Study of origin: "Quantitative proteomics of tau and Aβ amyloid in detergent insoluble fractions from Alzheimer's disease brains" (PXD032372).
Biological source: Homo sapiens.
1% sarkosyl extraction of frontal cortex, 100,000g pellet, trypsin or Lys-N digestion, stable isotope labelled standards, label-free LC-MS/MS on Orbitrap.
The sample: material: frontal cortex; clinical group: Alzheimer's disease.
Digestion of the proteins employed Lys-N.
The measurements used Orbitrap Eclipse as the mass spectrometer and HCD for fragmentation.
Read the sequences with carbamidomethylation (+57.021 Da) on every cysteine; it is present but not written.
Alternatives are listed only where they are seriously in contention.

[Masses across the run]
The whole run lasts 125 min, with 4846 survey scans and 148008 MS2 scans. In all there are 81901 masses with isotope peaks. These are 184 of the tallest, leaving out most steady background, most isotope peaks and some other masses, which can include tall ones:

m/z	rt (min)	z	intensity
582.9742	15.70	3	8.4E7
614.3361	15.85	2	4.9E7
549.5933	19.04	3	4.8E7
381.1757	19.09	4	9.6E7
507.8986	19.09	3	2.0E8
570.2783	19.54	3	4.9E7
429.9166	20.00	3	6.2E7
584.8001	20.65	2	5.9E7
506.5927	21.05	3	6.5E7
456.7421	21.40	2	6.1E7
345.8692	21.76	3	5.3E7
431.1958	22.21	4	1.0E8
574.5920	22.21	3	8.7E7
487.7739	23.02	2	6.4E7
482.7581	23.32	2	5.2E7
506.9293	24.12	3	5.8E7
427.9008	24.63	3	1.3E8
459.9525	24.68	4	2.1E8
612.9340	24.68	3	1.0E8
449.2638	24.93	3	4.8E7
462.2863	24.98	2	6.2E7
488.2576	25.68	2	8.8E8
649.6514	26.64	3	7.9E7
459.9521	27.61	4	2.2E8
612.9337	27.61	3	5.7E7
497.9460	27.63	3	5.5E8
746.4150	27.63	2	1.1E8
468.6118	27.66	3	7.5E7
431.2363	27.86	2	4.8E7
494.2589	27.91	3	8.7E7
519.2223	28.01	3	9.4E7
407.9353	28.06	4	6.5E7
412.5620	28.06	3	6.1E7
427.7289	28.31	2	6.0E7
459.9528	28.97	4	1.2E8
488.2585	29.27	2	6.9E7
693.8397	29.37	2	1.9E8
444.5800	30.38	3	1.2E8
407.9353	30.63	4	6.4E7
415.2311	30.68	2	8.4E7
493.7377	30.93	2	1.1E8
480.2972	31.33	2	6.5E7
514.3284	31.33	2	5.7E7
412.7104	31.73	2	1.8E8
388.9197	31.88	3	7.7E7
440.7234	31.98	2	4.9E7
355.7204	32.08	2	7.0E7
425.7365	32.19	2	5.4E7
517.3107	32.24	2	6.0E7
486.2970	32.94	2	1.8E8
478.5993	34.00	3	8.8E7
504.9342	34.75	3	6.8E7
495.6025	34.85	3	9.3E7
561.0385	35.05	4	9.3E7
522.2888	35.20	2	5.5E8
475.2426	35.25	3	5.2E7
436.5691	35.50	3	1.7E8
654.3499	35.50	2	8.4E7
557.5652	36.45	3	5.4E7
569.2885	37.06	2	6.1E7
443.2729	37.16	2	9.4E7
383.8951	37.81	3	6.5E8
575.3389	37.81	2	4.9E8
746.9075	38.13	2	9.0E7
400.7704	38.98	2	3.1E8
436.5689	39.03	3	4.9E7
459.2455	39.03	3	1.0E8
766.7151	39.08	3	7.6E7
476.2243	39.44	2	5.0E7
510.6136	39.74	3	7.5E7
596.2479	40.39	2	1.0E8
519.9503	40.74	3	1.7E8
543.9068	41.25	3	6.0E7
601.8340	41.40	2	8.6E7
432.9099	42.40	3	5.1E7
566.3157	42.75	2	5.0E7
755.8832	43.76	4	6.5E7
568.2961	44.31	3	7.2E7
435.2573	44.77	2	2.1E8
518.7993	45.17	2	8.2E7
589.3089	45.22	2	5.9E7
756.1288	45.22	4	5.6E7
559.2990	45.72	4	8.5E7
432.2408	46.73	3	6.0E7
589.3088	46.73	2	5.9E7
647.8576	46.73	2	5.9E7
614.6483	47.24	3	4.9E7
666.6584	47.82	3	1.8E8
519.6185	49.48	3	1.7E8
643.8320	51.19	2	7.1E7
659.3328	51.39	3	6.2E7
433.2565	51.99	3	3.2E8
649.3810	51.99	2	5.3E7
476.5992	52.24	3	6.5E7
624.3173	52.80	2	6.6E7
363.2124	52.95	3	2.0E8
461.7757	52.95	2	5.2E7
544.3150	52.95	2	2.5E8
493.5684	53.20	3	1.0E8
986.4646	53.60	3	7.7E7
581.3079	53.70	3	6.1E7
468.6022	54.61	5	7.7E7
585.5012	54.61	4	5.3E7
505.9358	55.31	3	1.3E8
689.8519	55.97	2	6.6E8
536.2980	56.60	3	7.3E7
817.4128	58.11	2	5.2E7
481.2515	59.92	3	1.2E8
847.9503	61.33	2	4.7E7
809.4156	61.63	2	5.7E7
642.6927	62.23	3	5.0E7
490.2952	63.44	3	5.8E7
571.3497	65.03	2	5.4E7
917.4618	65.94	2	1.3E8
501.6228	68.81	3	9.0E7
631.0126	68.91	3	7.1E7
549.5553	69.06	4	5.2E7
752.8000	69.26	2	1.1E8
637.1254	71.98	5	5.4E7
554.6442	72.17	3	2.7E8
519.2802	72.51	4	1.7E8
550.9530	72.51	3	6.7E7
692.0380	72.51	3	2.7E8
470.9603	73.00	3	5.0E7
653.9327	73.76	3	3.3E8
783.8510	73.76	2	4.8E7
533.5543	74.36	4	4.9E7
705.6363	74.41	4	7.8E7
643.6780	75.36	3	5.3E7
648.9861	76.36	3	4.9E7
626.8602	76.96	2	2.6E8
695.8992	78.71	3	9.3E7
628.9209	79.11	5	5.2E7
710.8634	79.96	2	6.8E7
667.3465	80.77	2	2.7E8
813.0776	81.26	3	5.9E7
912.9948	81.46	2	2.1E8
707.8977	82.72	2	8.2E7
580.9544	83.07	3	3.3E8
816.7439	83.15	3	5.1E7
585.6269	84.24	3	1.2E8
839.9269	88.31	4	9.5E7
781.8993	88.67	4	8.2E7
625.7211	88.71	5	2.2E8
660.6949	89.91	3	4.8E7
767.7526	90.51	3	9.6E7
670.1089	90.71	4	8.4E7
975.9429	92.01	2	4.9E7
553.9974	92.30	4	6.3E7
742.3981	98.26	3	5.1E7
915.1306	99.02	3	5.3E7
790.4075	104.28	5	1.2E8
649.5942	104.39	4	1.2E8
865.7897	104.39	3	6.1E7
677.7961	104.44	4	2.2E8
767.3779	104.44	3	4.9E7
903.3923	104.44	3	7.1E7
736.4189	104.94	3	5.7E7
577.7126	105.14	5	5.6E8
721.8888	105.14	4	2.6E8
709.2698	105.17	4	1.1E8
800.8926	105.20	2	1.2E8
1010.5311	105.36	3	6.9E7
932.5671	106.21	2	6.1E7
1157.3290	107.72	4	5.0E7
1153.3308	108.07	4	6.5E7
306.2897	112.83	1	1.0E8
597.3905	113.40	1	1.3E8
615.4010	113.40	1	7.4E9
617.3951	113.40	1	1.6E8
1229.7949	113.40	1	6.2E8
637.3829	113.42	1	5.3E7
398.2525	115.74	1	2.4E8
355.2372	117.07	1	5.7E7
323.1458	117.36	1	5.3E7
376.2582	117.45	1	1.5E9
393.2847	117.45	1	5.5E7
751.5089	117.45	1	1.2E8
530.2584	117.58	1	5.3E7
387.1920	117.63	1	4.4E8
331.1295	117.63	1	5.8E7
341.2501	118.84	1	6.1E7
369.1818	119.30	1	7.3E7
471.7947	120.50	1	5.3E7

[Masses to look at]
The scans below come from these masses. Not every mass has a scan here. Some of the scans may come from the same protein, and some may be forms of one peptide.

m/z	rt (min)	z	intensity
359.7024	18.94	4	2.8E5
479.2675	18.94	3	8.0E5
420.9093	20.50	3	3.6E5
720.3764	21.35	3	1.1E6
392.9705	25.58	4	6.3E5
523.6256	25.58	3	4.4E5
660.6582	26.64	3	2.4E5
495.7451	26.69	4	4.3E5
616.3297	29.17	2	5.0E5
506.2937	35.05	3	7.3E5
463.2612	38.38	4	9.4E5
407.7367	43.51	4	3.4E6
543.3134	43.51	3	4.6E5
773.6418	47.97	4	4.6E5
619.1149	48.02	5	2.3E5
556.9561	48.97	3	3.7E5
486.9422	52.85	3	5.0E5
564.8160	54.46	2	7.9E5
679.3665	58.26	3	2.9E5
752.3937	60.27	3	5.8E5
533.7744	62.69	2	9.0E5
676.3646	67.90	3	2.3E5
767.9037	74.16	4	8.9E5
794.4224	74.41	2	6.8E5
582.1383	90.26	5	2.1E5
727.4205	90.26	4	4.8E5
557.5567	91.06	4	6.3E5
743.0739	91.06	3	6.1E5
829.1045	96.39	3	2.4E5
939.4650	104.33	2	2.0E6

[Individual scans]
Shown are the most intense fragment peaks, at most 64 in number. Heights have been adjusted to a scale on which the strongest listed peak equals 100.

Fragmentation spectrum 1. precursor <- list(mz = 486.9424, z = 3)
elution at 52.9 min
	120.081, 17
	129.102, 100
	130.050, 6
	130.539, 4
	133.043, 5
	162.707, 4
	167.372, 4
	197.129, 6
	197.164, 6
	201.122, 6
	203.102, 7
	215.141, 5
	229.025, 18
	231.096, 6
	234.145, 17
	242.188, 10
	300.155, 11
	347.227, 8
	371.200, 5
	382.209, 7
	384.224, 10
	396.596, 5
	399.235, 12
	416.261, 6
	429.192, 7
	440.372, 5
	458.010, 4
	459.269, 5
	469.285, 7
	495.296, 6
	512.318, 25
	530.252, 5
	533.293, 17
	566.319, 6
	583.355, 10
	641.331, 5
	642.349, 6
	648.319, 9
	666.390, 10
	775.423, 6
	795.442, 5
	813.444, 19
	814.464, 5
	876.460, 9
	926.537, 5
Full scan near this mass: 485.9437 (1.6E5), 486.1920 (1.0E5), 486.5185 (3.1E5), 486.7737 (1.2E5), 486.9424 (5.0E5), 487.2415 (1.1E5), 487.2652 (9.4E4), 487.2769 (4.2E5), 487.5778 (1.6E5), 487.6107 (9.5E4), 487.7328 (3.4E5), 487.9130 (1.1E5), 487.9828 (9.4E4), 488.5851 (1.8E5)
Best match: KAAQLATEIADIKS (99%)
Source protein: Early endosome antigen 1 (EEA1, Q15075)
Ions assigned: y2 (234.15), internal IAD (300.16), y3 (347.23), b4-NH3 (382.21), internal AAQL (384.22), b4 (399.24), b5-NH3 (495.30), b5 (512.32), y5 (533.29), b6 (583.36), b7-H2O (666.39), y7 (775.42), b8-H2O (795.44), b8 (813.44), y8 (876.46), b9 (926.54)

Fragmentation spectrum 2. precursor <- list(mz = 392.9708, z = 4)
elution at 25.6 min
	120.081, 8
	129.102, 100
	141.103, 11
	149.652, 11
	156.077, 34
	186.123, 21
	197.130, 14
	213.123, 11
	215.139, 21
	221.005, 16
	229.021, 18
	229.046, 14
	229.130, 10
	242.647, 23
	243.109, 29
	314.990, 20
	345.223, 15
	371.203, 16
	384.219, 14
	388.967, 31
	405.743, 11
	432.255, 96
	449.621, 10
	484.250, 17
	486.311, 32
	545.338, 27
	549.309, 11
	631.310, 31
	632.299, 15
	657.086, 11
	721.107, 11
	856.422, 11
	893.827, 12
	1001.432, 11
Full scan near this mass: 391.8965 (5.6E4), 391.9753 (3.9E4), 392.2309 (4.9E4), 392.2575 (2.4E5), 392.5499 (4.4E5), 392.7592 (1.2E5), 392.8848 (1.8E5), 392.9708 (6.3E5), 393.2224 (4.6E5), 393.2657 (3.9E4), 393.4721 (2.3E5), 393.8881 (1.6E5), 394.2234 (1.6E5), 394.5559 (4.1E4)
Best match: KEITKLNEELKSH (99%)
Source protein: Early endosome antigen 1 (EEA1, Q15075)
Ions assigned: y1 (156.08), y4++ (242.65), y2 (243.11), y3 (371.20), b7-NH3++ (405.74), y7 (856.42)

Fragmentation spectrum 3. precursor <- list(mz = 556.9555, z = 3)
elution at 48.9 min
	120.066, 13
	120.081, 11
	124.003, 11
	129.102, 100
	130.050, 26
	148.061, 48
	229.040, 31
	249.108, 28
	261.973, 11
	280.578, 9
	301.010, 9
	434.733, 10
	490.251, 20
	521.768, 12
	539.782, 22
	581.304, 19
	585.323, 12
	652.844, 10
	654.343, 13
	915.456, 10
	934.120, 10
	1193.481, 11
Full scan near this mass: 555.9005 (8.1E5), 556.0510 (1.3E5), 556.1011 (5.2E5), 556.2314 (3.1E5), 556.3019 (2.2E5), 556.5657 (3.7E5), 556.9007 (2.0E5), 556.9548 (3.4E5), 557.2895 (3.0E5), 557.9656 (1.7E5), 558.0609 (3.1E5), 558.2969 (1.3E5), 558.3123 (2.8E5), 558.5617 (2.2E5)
Best match: KNHTLQEQVTQLTE (90%)
Source protein: Early endosome antigen 1 (EEA1, Q15075)
Ions assigned: y1-H2O (130.05), y1 (148.06), y2 (249.11), y4 (490.25), b9++ (539.78), b10-H2O++ (581.30), b11++ (654.34)

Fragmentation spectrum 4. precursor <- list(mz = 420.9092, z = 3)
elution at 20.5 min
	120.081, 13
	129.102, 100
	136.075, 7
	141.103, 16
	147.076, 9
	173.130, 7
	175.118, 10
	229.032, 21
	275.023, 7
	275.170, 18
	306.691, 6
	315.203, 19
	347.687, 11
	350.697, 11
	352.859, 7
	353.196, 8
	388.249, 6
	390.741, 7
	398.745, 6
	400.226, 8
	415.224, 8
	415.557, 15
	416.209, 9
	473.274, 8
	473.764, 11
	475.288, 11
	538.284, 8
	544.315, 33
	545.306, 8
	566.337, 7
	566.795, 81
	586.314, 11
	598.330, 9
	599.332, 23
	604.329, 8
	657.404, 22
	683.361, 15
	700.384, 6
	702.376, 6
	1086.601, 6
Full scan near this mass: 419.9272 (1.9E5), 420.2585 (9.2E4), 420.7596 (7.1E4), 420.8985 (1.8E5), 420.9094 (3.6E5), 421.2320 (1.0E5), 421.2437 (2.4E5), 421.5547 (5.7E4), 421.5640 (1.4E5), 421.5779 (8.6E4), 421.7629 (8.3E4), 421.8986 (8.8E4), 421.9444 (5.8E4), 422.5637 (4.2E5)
Best match: KKSEALESIKQ (99%)
Source protein: Early endosome antigen 1 (EEA1, Q15075)
Ions assigned: b2++ (129.10), y1 (147.08), y2 (275.17), y6-NH3++ (350.70), y3 (388.25), b4 (473.27), y4 (475.29), b5 (544.32), y5-H2O (586.31), y5 (604.33), b6 (657.40), y6-NH3 (700.38)

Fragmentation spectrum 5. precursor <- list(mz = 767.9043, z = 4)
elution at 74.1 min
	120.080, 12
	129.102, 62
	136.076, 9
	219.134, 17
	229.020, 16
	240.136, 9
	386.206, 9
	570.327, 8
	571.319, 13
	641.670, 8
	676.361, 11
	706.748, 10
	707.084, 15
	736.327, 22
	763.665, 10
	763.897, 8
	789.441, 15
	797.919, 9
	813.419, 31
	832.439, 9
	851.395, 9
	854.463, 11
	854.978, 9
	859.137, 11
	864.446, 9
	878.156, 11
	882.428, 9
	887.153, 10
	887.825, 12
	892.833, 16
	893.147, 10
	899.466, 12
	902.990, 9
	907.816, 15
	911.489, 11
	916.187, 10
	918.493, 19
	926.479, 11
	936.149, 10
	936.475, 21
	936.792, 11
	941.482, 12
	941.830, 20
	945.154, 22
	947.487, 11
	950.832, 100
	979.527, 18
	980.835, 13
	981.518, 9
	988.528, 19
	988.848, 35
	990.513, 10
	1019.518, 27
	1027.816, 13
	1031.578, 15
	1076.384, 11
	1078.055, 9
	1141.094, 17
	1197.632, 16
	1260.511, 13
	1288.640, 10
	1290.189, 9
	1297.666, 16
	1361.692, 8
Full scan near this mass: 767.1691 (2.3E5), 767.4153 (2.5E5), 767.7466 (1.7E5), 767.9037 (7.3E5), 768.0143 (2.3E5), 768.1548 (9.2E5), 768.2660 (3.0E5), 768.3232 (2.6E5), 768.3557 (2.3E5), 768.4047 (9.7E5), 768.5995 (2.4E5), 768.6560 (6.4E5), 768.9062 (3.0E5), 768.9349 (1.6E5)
Best match: KEQALQDLQQQRQLNTDLELRATELS (99%)
Source protein: Early endosome antigen 1 (EEA1, Q15075)
Ions assigned: y2 (219.13), b2-H2O (240.14), b3 (386.21), b5 (570.33), b16+++ (641.67), y6 (676.36), y7 (789.44), b13++ (797.92), b7 (813.42), b14++ (854.46), b23+++ (907.82), b15++ (911.49), y8 (918.49), b8 (926.48), b24+++ (950.83), y25+++ (980.84), b25+++ (988.53), b17++ (1019.52), y9 (1031.58), y22-H2O++ (1297.67), y12 (1361.69)

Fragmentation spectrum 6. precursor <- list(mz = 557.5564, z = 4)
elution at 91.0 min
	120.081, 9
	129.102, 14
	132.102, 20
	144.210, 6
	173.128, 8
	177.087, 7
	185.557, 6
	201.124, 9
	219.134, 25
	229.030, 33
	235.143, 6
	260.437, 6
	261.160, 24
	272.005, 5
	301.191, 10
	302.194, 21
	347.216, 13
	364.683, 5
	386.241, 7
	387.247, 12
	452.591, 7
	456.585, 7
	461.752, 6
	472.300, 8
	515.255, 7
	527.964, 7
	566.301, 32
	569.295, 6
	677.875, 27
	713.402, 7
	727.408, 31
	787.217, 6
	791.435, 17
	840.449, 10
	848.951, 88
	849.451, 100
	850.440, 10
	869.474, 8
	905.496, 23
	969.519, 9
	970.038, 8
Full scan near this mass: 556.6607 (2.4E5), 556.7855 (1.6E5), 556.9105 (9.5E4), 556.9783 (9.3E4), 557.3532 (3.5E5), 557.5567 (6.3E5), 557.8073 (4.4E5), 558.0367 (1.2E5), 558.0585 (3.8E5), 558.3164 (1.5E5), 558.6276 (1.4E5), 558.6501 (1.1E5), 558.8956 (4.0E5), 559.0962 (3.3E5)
Best match: KRDDVTLLRQEVQDLQASL (99%)
Source protein: Early endosome antigen 1 (EEA1, Q15075)
Ions assigned: y1 (132.10), y2-H2O (201.12), y2 (219.13), b4 (515.26), b13+++ (527.96), b14+++ (566.30), b11++ (677.88), b12++ (727.41), b13++ (791.44), b14-NH3++ (840.45), b14++ (848.95), b14++ 13C (849.45), b15++ (905.50), b16++ (969.52)

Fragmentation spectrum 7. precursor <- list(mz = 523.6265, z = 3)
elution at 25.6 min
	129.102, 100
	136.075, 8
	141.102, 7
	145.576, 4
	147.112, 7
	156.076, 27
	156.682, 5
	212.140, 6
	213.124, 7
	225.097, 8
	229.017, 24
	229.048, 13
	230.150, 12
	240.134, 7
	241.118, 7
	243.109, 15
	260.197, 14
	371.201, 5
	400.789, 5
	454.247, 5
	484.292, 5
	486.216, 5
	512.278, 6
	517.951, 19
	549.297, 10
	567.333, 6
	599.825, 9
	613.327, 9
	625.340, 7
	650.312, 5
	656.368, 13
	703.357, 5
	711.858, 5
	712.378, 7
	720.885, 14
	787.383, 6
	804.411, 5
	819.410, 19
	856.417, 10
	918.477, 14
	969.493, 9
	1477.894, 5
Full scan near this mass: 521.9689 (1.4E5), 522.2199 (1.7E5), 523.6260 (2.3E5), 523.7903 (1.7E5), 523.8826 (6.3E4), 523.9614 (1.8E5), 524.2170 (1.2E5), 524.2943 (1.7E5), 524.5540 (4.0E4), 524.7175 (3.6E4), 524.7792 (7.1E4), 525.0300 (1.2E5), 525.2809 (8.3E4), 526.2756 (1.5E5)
The same neutral mass as scan 2, in a different charge state and at about the same time. The peaks in common include that scan's y1, y2, y3 and y7.
Best match: KEITKLNEELKSH (99%)
Source protein: Early endosome antigen 1 (EEA1, Q15075)
Ions assigned: y1 (156.08), y2-H2O (225.10), a2 (230.15), b2-H2O (240.13), b2-NH3 (241.12), y2 (243.11), y3 (371.20), y4 (484.29), internal LNEE (486.22), precursor-NH3+++ (517.95), y9++ (549.30), y10++ (599.83), y5 (613.33), y11++ (656.37), y12-NH3++ (712.38), y12++ (720.89), y7 (856.42), y8 (969.49)

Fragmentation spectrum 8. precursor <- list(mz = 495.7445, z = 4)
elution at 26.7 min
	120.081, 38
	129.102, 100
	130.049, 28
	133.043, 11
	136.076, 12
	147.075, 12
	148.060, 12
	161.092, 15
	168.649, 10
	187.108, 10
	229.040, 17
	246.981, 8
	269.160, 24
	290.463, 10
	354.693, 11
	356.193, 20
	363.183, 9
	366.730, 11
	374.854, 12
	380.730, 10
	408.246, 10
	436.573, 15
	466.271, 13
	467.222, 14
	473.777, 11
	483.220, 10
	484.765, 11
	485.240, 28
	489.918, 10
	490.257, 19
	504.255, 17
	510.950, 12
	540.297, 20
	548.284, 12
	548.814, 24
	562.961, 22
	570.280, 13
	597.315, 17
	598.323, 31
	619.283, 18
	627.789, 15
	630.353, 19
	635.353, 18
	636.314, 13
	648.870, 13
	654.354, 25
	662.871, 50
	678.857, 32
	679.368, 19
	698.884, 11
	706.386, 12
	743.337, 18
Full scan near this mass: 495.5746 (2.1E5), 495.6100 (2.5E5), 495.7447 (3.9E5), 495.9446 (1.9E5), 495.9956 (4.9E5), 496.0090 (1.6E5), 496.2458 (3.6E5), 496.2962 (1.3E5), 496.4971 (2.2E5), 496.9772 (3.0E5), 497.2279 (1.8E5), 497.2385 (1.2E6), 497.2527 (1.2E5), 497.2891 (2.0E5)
Best match: KLQDKQEHCSQLESHL (90%)
Source protein: Early endosome antigen 1 (EEA1, Q15075)
Ions assigned: imm C(cam) (133.04), y2 (269.16), y6-H2O++ (354.69), y3 (356.19), y4-H2O (467.22), y4 (485.24), y5 (598.32), b10-NH3++ (619.28), b10++ (627.79)

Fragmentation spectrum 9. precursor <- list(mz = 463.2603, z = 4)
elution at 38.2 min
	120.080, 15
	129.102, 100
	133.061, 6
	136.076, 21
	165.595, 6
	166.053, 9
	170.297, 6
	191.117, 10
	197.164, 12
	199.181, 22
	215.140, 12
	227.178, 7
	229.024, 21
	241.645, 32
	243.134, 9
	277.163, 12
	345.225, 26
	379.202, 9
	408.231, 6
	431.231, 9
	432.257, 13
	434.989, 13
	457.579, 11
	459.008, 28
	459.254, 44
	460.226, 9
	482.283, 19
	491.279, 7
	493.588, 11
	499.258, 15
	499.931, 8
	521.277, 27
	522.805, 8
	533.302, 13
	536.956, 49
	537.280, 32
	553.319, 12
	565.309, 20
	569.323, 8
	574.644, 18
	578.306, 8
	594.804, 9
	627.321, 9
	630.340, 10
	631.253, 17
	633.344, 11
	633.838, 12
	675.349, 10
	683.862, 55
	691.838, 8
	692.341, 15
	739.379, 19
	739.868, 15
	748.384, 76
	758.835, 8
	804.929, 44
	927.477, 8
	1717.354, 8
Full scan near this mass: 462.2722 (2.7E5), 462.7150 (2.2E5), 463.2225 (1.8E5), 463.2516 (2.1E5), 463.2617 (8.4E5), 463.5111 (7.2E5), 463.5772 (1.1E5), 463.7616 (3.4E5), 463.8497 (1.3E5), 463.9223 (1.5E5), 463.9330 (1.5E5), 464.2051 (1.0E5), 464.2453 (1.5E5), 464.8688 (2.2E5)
Best match: KLLETERQLGEAHGRL (99%)
Source protein: Early endosome antigen 1 (EEA1, Q15075)
Ions assigned: internal LE-CO (215.14), y4++ (241.65), internal LE (243.13), y5++ (277.16), y3 (345.23), precursor-NH3++++ (459.01), precursor-NH3++++ 13C (459.25), y4 (482.28), b8-NH3++ (491.28), y13+++ (499.26), y14+++ (536.96), y5 (553.32), y15+++ (574.64), y11++ (633.34), y12-NH3++ (675.35), y12++ (683.86), y7 (739.38), y13-NH3++ (739.87), y13++ (748.38), y14++ (804.93)

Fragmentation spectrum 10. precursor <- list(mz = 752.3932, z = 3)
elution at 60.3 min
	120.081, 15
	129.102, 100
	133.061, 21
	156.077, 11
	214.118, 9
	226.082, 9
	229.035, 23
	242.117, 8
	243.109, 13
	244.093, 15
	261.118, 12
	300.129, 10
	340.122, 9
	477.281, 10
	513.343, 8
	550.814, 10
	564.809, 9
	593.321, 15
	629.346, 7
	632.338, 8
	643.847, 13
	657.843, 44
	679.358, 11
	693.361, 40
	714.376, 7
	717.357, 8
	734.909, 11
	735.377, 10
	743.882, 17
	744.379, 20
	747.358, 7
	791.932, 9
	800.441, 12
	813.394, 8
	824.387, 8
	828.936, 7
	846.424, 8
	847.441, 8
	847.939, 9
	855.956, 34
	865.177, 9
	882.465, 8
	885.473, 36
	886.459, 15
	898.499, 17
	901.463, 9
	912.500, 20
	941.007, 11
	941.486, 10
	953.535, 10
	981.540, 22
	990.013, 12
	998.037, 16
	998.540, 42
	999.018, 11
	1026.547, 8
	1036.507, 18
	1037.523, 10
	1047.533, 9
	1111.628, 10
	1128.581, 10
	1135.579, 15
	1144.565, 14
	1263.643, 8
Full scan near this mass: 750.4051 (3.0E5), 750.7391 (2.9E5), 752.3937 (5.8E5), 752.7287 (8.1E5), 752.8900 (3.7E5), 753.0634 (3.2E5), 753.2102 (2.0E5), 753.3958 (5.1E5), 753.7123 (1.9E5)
Best match: KLSLAQEDLISNRNQIGNQN (99%)
Source protein: Early endosome antigen 1 (EEA1, Q15075)
Ions assigned: y1 (133.06), y2-H2O (243.11), y2-NH3 (244.09), y2 (261.12), internal GNQ (300.13), b5 (513.34), b13++ (734.91), b14++ (791.93), b15-NH3++ (847.44), b15-NH3++ 13C (847.94), b15++ (855.96), b8 (885.47), b16++ (912.50), b17++ (941.01), b9-NH3 (981.54), b18++ (998.04), b9 (998.54), b10 (1111.63), y10 (1144.57)

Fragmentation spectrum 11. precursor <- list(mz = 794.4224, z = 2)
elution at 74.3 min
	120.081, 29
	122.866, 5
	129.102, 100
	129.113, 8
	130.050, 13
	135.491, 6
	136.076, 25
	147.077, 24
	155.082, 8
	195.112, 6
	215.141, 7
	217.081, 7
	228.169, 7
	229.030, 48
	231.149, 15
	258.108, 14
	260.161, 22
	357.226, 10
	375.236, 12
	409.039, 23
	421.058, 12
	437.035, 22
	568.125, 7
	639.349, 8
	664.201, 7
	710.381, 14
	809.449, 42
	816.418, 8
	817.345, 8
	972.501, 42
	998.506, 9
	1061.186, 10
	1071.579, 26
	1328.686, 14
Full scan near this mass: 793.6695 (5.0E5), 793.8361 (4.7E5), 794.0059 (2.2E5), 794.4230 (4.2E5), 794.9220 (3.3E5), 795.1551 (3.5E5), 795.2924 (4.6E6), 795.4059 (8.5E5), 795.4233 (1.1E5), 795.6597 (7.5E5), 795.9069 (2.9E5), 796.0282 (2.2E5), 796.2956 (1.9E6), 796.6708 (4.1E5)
Best match: KGPQEVAVYVQELQ (99%)
Source protein: Early endosome antigen 1 (EEA1, Q15075)
Ions assigned: y1-NH3 (130.05), imm Y (136.08), y1 (147.08), y2 (260.16), b6 (639.35), b7 (710.38), b8 (809.45), b9 (972.50), b10 (1071.58), b12 (1328.69)

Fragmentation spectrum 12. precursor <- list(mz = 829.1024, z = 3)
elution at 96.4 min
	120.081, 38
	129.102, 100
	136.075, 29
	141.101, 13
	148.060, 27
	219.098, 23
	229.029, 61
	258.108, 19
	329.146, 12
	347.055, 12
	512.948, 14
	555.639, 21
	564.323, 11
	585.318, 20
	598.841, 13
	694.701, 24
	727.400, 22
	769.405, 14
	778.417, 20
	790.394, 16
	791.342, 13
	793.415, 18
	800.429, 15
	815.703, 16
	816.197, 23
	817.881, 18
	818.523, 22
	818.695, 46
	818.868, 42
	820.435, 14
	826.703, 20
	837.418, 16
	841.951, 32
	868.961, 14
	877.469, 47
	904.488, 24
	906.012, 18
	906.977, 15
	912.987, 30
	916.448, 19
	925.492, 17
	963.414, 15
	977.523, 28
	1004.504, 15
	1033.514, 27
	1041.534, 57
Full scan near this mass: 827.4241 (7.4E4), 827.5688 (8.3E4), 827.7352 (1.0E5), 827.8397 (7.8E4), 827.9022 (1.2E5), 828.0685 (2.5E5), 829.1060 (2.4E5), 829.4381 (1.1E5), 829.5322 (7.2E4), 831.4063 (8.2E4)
Best match: KTELENKLQQQLTQAAQELAAE isolated at M+1 (90%)
Source protein: Early endosome antigen 1 (EEA1, Q15075)
Ions assigned: y1 (148.06), y2 (219.10), internal AQE (329.15), b12++ (727.40), b13-NH3++ (769.41), b14++ (841.95), b15-NH3++ (868.96), b15++ (877.47), b16++ (912.99), b18++ (1041.53)

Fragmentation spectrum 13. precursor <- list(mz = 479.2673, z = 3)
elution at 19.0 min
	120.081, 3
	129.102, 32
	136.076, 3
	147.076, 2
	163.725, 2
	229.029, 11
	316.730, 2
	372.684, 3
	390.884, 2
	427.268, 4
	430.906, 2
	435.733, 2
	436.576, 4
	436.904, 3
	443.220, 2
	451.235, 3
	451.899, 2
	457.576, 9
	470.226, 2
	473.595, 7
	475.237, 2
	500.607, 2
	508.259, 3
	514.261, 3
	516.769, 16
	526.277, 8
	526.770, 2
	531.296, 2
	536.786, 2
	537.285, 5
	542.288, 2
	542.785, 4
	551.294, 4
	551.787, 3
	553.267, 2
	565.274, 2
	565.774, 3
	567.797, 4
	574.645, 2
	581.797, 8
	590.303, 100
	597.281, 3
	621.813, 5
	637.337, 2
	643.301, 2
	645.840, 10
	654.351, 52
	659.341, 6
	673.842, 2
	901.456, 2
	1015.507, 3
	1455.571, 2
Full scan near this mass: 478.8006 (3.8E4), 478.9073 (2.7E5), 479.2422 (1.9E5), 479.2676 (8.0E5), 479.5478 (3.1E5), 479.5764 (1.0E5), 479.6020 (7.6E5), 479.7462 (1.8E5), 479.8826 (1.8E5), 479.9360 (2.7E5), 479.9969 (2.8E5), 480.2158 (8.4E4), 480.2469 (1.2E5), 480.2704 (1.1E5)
Best match: KKFGGPGARARYQ (90%)
Source protein: Small ribosomal subunit protein uS9 (RPS16, P62249)
Ions assigned: imm F (120.08), b2++ (129.10), imm Y (136.08), y1 (147.08), y8-NH3++ (451.24), precursor-NH3+++ (473.60), y10-NH3++ (508.26), y10++ (516.77), y11++ (590.30), y12-NH3++ (645.84), y12++ (654.35), y8-NH3 (901.46), y10-NH3 (1015.51)

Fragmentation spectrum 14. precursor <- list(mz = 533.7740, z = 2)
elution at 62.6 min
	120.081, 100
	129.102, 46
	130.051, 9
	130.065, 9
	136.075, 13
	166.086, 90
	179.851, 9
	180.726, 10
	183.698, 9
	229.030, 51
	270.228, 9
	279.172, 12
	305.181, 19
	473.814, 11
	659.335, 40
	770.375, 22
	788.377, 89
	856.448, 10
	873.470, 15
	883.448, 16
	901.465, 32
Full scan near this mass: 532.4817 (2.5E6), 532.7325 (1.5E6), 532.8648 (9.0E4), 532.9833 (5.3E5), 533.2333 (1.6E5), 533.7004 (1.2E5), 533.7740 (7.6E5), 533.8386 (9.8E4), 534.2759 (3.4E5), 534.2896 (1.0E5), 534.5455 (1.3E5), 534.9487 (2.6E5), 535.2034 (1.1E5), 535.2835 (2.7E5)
Best match: KSLGSADELF (90%)
Source protein: Early endosome antigen 1 (EEA1, Q15075)
Ions assigned: imm F (120.08), y1 (166.09), y2 (279.17), b7 (659.34), b8 (788.38), a9 (873.47), b9-H2O (883.45), b9 (901.47)

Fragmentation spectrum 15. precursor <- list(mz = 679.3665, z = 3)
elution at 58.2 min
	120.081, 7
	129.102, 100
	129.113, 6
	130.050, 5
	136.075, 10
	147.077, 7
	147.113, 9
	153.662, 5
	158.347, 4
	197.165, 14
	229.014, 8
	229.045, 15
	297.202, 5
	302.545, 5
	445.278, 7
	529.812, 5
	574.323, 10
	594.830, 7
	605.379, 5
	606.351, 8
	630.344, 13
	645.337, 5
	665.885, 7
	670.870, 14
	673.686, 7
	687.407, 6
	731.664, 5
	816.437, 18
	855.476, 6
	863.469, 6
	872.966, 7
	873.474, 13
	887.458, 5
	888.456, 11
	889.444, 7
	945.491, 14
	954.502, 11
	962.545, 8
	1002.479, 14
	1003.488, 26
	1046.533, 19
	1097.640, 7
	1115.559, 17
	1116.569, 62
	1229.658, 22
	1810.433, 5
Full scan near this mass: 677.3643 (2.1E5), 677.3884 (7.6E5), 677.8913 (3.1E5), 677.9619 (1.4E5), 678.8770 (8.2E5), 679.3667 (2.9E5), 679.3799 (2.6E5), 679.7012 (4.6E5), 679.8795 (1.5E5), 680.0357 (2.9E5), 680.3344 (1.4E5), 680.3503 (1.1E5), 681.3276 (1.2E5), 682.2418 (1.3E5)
Best match: KYLSLEQKTEELEGQIK (99%)
Source protein: Early endosome antigen 1 (EEA1, Q15075)
Ions assigned: y1-H2O (129.10), imm Y (136.08), y1 (147.11), y4 (445.28), y5 (574.32), precursor-NH3+++ (673.69), y6 (687.41), y7 (816.44), y15++ (872.97), y15++ 13C (873.47), y8 (945.49), y16++ (954.50), y9 (1046.53)

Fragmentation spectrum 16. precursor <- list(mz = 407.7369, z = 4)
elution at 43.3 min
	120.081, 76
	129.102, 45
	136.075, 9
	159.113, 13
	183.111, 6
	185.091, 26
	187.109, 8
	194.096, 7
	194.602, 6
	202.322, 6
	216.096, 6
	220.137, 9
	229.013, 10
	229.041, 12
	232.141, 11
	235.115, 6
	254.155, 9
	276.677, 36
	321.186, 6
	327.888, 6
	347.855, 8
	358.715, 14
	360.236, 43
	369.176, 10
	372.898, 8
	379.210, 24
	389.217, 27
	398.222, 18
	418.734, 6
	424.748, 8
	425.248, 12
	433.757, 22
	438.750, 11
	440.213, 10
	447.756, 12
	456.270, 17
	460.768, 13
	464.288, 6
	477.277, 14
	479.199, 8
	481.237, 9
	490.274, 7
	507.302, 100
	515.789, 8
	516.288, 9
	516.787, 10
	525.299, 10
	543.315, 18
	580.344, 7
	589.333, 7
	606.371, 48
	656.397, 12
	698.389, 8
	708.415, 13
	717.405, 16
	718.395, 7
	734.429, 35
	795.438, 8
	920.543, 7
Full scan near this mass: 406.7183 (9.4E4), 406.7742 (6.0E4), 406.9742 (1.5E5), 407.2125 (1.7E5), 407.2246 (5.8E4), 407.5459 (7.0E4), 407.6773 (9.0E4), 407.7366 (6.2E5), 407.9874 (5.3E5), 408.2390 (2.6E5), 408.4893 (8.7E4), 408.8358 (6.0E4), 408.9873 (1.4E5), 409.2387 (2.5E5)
Best match: PSKGPLQSVQVFGRK (99%)
Source protein: Small ribosomal subunit protein uS9 (RPS16, P62249)
Ions assigned: imm F (120.08), y1-H2O (129.10), internal SV-CO (159.11), b2 (185.09), internal SV (187.11), internal QS (216.10), y4++ (254.16), y3 (360.24), b8-H2O++ (389.22), b8++ (398.22), b9-H2O++ (438.75), b9++ (447.76), y8++ (460.77), y4-NH3 (490.27), y4 (507.30), y9-H2O++ (515.79), y9-NH3++ (516.29), y9-NH3++ 13C (516.79), precursor+++ (543.32), b6 (580.34), y5 (606.37), b7 (708.42), y6-NH3 (717.41), y6 (734.43), b8 (795.44), y8 (920.54)

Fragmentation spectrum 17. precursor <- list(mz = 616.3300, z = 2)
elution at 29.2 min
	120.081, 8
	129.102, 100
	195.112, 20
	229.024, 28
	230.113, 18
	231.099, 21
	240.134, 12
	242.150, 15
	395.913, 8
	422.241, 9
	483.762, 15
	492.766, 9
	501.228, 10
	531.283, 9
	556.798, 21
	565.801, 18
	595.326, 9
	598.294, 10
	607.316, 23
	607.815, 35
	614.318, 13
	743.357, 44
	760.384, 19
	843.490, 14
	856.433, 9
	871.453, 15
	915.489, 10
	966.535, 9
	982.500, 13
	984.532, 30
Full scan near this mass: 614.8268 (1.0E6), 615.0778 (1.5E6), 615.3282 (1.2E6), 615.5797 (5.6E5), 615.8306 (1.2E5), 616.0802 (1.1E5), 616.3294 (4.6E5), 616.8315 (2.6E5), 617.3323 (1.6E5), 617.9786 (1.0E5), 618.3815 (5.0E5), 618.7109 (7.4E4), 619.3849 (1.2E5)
Best match: KGEGEIEKLQT (99%)
Source protein: Early endosome antigen 1 (EEA1, Q15075)
Ions assigned: y2-H2O (230.11), y2-NH3 (231.10), internal LQ (242.15), b9-H2O++ (483.76), b9++ (492.77), b5 (501.23), b10++ (556.80), precursor-H2O++ (607.32), precursor-NH3++ (607.82), b6 (614.32), b7 (743.36), b8 (871.45), b9-H2O (966.54), b9 (984.53)

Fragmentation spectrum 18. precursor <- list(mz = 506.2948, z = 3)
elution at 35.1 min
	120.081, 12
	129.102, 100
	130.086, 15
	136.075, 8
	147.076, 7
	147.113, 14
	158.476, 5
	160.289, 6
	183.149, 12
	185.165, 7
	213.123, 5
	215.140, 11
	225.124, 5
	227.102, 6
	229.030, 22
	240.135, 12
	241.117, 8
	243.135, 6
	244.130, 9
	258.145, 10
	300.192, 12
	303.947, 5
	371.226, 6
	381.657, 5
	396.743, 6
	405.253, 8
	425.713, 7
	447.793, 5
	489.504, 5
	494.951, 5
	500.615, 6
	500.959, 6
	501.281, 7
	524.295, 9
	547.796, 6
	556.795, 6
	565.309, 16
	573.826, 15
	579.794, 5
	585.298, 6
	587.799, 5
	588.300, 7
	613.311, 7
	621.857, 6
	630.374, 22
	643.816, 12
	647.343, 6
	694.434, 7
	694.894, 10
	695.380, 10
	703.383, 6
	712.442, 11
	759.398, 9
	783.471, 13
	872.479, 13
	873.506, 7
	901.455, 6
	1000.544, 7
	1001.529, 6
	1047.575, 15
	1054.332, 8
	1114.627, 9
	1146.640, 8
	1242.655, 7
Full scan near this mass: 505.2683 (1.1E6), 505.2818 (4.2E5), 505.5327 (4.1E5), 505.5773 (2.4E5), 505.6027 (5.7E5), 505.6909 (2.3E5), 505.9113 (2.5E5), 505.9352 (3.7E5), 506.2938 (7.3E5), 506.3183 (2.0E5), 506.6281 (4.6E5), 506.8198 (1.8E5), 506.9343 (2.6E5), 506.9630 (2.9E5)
Best match: KEIVSSTRLDLQK (99%)
Source protein: Early endosome antigen 1 (EEA1, Q15075)
Ions assigned: y1-H2O (129.10), y1-NH3 (130.09), y1 (147.11), b2-H2O (240.14), b2-NH3 (241.12), y4-H2O++ (243.14), b2 (258.15), internal IVS (300.19), b3 (371.23), precursor-NH3+++ (500.62), y9++ (524.30), b10-NH3++ (556.80), b10++ (565.31), y10++ (573.83), b11++ (621.86), y11++ (630.37), y12++ (694.89), y7 (873.51), y9 (1047.58), y10 (1146.64)

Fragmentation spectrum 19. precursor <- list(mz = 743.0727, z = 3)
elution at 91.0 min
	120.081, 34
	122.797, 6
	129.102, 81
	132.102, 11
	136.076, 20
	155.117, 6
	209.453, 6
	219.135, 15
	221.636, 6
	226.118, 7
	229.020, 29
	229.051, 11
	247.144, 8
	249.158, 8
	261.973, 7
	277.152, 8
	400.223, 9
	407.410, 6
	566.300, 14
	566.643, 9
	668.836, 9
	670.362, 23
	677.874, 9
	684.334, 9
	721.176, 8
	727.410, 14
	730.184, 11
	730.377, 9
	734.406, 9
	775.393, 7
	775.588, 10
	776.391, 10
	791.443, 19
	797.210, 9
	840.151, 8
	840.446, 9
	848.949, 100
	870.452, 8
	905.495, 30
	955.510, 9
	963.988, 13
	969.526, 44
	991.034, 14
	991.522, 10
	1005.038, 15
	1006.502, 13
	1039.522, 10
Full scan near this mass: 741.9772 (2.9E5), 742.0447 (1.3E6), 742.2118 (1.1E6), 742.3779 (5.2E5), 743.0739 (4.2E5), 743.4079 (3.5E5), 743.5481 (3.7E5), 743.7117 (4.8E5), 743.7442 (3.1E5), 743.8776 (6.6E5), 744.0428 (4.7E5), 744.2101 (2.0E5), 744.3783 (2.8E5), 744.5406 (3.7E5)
The same neutral mass as scan 6, in a different charge state and at about the same time. Recurring here: scan 6's b11++, b12++, b13++, b14++, b15++, b16++, y1 and y2.
Best match: KRDDVTLLRQEVQDLQASL (99%)
Source protein: Early endosome antigen 1 (EEA1, Q15075)
Ions assigned: y1 (132.10), y2 (219.14), b3 (400.22), b11++ (677.87), b12++ (727.41), b13++ (791.44), b14-NH3++ (840.45), b14++ (848.95), b15++ (905.50), b16++ (969.53), b17++ (1005.04)

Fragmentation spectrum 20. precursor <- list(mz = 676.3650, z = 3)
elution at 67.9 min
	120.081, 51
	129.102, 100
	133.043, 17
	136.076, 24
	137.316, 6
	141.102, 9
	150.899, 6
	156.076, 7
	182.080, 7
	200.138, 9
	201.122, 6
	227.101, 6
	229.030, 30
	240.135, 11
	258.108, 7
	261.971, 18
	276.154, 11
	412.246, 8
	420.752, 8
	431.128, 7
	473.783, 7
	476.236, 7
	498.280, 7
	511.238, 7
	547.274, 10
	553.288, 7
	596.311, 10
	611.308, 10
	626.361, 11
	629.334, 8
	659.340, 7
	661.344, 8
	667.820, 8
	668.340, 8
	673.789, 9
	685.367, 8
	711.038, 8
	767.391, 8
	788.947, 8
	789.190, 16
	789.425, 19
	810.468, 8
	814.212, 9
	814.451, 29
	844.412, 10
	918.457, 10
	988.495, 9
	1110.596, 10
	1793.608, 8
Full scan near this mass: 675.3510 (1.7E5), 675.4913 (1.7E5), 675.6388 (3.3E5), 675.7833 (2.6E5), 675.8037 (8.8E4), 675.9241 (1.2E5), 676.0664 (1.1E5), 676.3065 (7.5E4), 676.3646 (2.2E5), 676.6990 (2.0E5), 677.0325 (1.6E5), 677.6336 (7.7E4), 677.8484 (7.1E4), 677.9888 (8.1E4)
Best match: KLQQQLTQAAQELAAEKE (90%)
Source protein: Early endosome antigen 1 (EEA1, Q15075)
Ions assigned: y2 (276.15), b7++ (420.75), y4 (476.24), y5 (547.27), y15+++ (553.29), b5 (626.36), y9 (988.50)

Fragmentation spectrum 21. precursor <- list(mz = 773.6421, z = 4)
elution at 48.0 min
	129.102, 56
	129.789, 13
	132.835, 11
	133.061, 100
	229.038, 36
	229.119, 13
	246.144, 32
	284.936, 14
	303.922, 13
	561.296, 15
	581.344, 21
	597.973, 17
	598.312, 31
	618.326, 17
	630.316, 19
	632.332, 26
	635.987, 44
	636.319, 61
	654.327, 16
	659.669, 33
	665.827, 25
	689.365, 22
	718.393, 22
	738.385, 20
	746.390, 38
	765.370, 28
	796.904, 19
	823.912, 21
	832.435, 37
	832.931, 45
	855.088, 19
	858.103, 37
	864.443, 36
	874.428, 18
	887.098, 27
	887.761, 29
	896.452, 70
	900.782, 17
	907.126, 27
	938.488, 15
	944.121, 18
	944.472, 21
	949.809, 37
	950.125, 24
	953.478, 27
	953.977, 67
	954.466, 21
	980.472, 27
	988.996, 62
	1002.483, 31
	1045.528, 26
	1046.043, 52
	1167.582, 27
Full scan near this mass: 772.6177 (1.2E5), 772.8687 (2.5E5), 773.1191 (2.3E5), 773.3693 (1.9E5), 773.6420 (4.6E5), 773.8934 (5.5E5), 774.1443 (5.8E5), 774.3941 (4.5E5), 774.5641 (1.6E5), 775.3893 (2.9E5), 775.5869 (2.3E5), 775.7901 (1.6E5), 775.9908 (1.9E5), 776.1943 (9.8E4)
Best match: KTAQRADLQNHLDTAQNALQDKQQELN (90%)
Source protein: Early endosome antigen 1 (EEA1, Q15075)
Ions assigned: y1 (133.06), y2-NH3 (229.12), y2 (246.14), b16+++ (597.97), b16+++ 13C (598.31), b11++ (632.33), b17+++ (635.99), b17+++ 13C (636.32), b18+++ (659.67), b13++ (746.39), b14++ (796.90), b15-NH3++ (823.91), b15++ (832.44), b15++ 13C (832.93), y7 (874.43), b16++ (896.45), b17-H2O++ (944.47), b17++ (953.48), b18-NH3++ (980.47), b18++ (989.00), y8 (1002.48), b19++ (1045.53)

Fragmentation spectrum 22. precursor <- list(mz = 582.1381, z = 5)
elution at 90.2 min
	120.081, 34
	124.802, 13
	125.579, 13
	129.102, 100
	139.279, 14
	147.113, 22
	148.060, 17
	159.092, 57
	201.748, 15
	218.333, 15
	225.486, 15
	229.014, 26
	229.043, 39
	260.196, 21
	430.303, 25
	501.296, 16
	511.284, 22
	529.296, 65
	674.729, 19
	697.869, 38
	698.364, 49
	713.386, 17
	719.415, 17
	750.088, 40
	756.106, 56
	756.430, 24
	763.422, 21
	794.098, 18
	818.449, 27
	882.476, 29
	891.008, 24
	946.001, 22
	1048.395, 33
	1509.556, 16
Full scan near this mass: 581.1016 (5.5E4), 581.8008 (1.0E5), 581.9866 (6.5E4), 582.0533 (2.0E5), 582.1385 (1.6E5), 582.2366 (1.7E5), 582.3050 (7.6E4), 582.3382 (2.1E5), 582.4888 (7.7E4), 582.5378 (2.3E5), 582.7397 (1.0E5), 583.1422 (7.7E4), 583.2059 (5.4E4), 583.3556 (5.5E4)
Best match: KEATVIQDLKTELLQRPGIEDVAVLK (90%)
Source protein: Early endosome antigen 1 (EEA1, Q15075)
Ions assigned: y1-H2O (129.10), y1 (147.11), y2 (260.20), y4 (430.30), b5-H2O (511.28), b5 (529.30), y18+++ (674.73), y13++ (719.42), y16++ (891.01)

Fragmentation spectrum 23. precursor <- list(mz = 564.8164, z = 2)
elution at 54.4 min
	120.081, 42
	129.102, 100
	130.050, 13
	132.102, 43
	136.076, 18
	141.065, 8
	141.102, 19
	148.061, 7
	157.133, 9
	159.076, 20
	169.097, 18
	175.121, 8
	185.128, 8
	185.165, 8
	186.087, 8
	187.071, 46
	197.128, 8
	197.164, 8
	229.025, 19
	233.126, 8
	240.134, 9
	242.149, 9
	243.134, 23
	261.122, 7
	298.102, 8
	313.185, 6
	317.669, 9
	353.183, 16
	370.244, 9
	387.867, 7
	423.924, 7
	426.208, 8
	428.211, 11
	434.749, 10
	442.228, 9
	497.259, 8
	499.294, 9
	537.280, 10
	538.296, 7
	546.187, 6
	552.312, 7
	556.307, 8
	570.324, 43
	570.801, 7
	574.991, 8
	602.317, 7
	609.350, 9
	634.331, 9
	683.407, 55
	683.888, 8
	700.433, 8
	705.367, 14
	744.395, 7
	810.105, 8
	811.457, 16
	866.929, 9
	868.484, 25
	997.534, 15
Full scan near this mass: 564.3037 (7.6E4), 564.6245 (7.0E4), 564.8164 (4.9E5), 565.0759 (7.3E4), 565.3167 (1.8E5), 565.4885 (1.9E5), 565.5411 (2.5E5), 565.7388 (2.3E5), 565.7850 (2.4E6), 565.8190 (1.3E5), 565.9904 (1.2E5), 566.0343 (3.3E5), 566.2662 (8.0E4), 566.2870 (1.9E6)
Best match: KQIEALQGEL (99%)
Source protein: Early endosome antigen 1 (EEA1, Q15075)
Ions assigned: y1 (132.10), b2-NH3 (240.13), y2-H2O (243.13), internal ALQ (313.19), b3 (370.24), y4-H2O (428.21), b8++ (434.75), internal QIEA (442.23), b4 (499.29), b5-H2O (552.31), precursor-NH3++ (556.31), b5 (570.32), b6 (683.41), b7 (811.46), b8 (868.48), b9 (997.53)

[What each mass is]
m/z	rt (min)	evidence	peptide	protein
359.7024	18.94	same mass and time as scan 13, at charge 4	KKFGGPGARARYQ	RPS16
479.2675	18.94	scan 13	KKFGGPGARARYQ	RPS16
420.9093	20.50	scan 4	KKSEALESIKQ	EEA1
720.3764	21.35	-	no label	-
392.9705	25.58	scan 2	KEITKLNEELKSH	EEA1
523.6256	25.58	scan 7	KEITKLNEELKSH	EEA1
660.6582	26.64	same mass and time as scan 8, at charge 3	KLQDKQEHCSQLESHL	EEA1
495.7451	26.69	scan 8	KLQDKQEHCSQLESHL	EEA1
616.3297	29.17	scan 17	KGEGEIEKLQT	EEA1
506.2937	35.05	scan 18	KEIVSSTRLDLQK	EEA1
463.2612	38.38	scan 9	KLLETERQLGEAHGRL	EEA1
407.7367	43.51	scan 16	PSKGPLQSVQVFGRK	RPS16
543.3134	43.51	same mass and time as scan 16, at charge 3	PSKGPLQSVQVFGRK	RPS16
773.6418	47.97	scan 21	KTAQRADLQNHLDTAQNALQDKQQELN	EEA1
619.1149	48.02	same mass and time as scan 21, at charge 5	KTAQRADLQNHLDTAQNALQDKQQELN	EEA1
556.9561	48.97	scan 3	KNHTLQEQVTQLTE	EEA1
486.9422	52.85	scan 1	KAAQLATEIADIKS	EEA1
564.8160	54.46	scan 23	KQIEALQGEL	EEA1
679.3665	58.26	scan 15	KYLSLEQKTEELEGQIK	EEA1
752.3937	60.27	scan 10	KLSLAQEDLISNRNQIGNQN	EEA1
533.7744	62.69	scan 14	KSLGSADELF	EEA1
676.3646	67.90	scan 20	KLQQQLTQAAQELAAEKE	EEA1
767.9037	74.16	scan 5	KEQALQDLQQQRQLNTDLELRATELS	EEA1
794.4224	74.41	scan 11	KGPQEVAVYVQELQ	EEA1
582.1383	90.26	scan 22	KEATVIQDLKTELLQRPGIEDVAVLK	EEA1
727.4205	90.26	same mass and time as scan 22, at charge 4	KEATVIQDLKTELLQRPGIEDVAVLK	EEA1
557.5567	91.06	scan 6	KRDDVTLLRQEVQDLQASL	EEA1
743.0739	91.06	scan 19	KRDDVTLLRQEVQDLQASL	EEA1
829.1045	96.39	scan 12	KTELENKLQQQLTQAAQELAAE isolated at M+1	EEA1
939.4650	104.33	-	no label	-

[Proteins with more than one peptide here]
- Scans 1, 2, 3, 4, 5, 6, 7, 8, 9, 10, 11, 12, 14, 15, 17, 18, 19, 20, 21, 22 and 23: 19 peptides of Early endosome antigen 1 (EEA1, Q15075). These scans cover residues 48-57, 81-99, 164-177, 202-227, 278-291, 422-437, 569-582, 658-684, 696-711, 717-733, 746-771, 778-800, 973-982, 989-1012, 1055-1074, 1138-1150 and 1301-1311 of its 1411 residues.
- Scans 13 and 16: 2 peptides of Small ribosomal subunit protein uS9 (RPS16, P62249). These scans cover residues 2-16 and 130-142 of its 146 residues.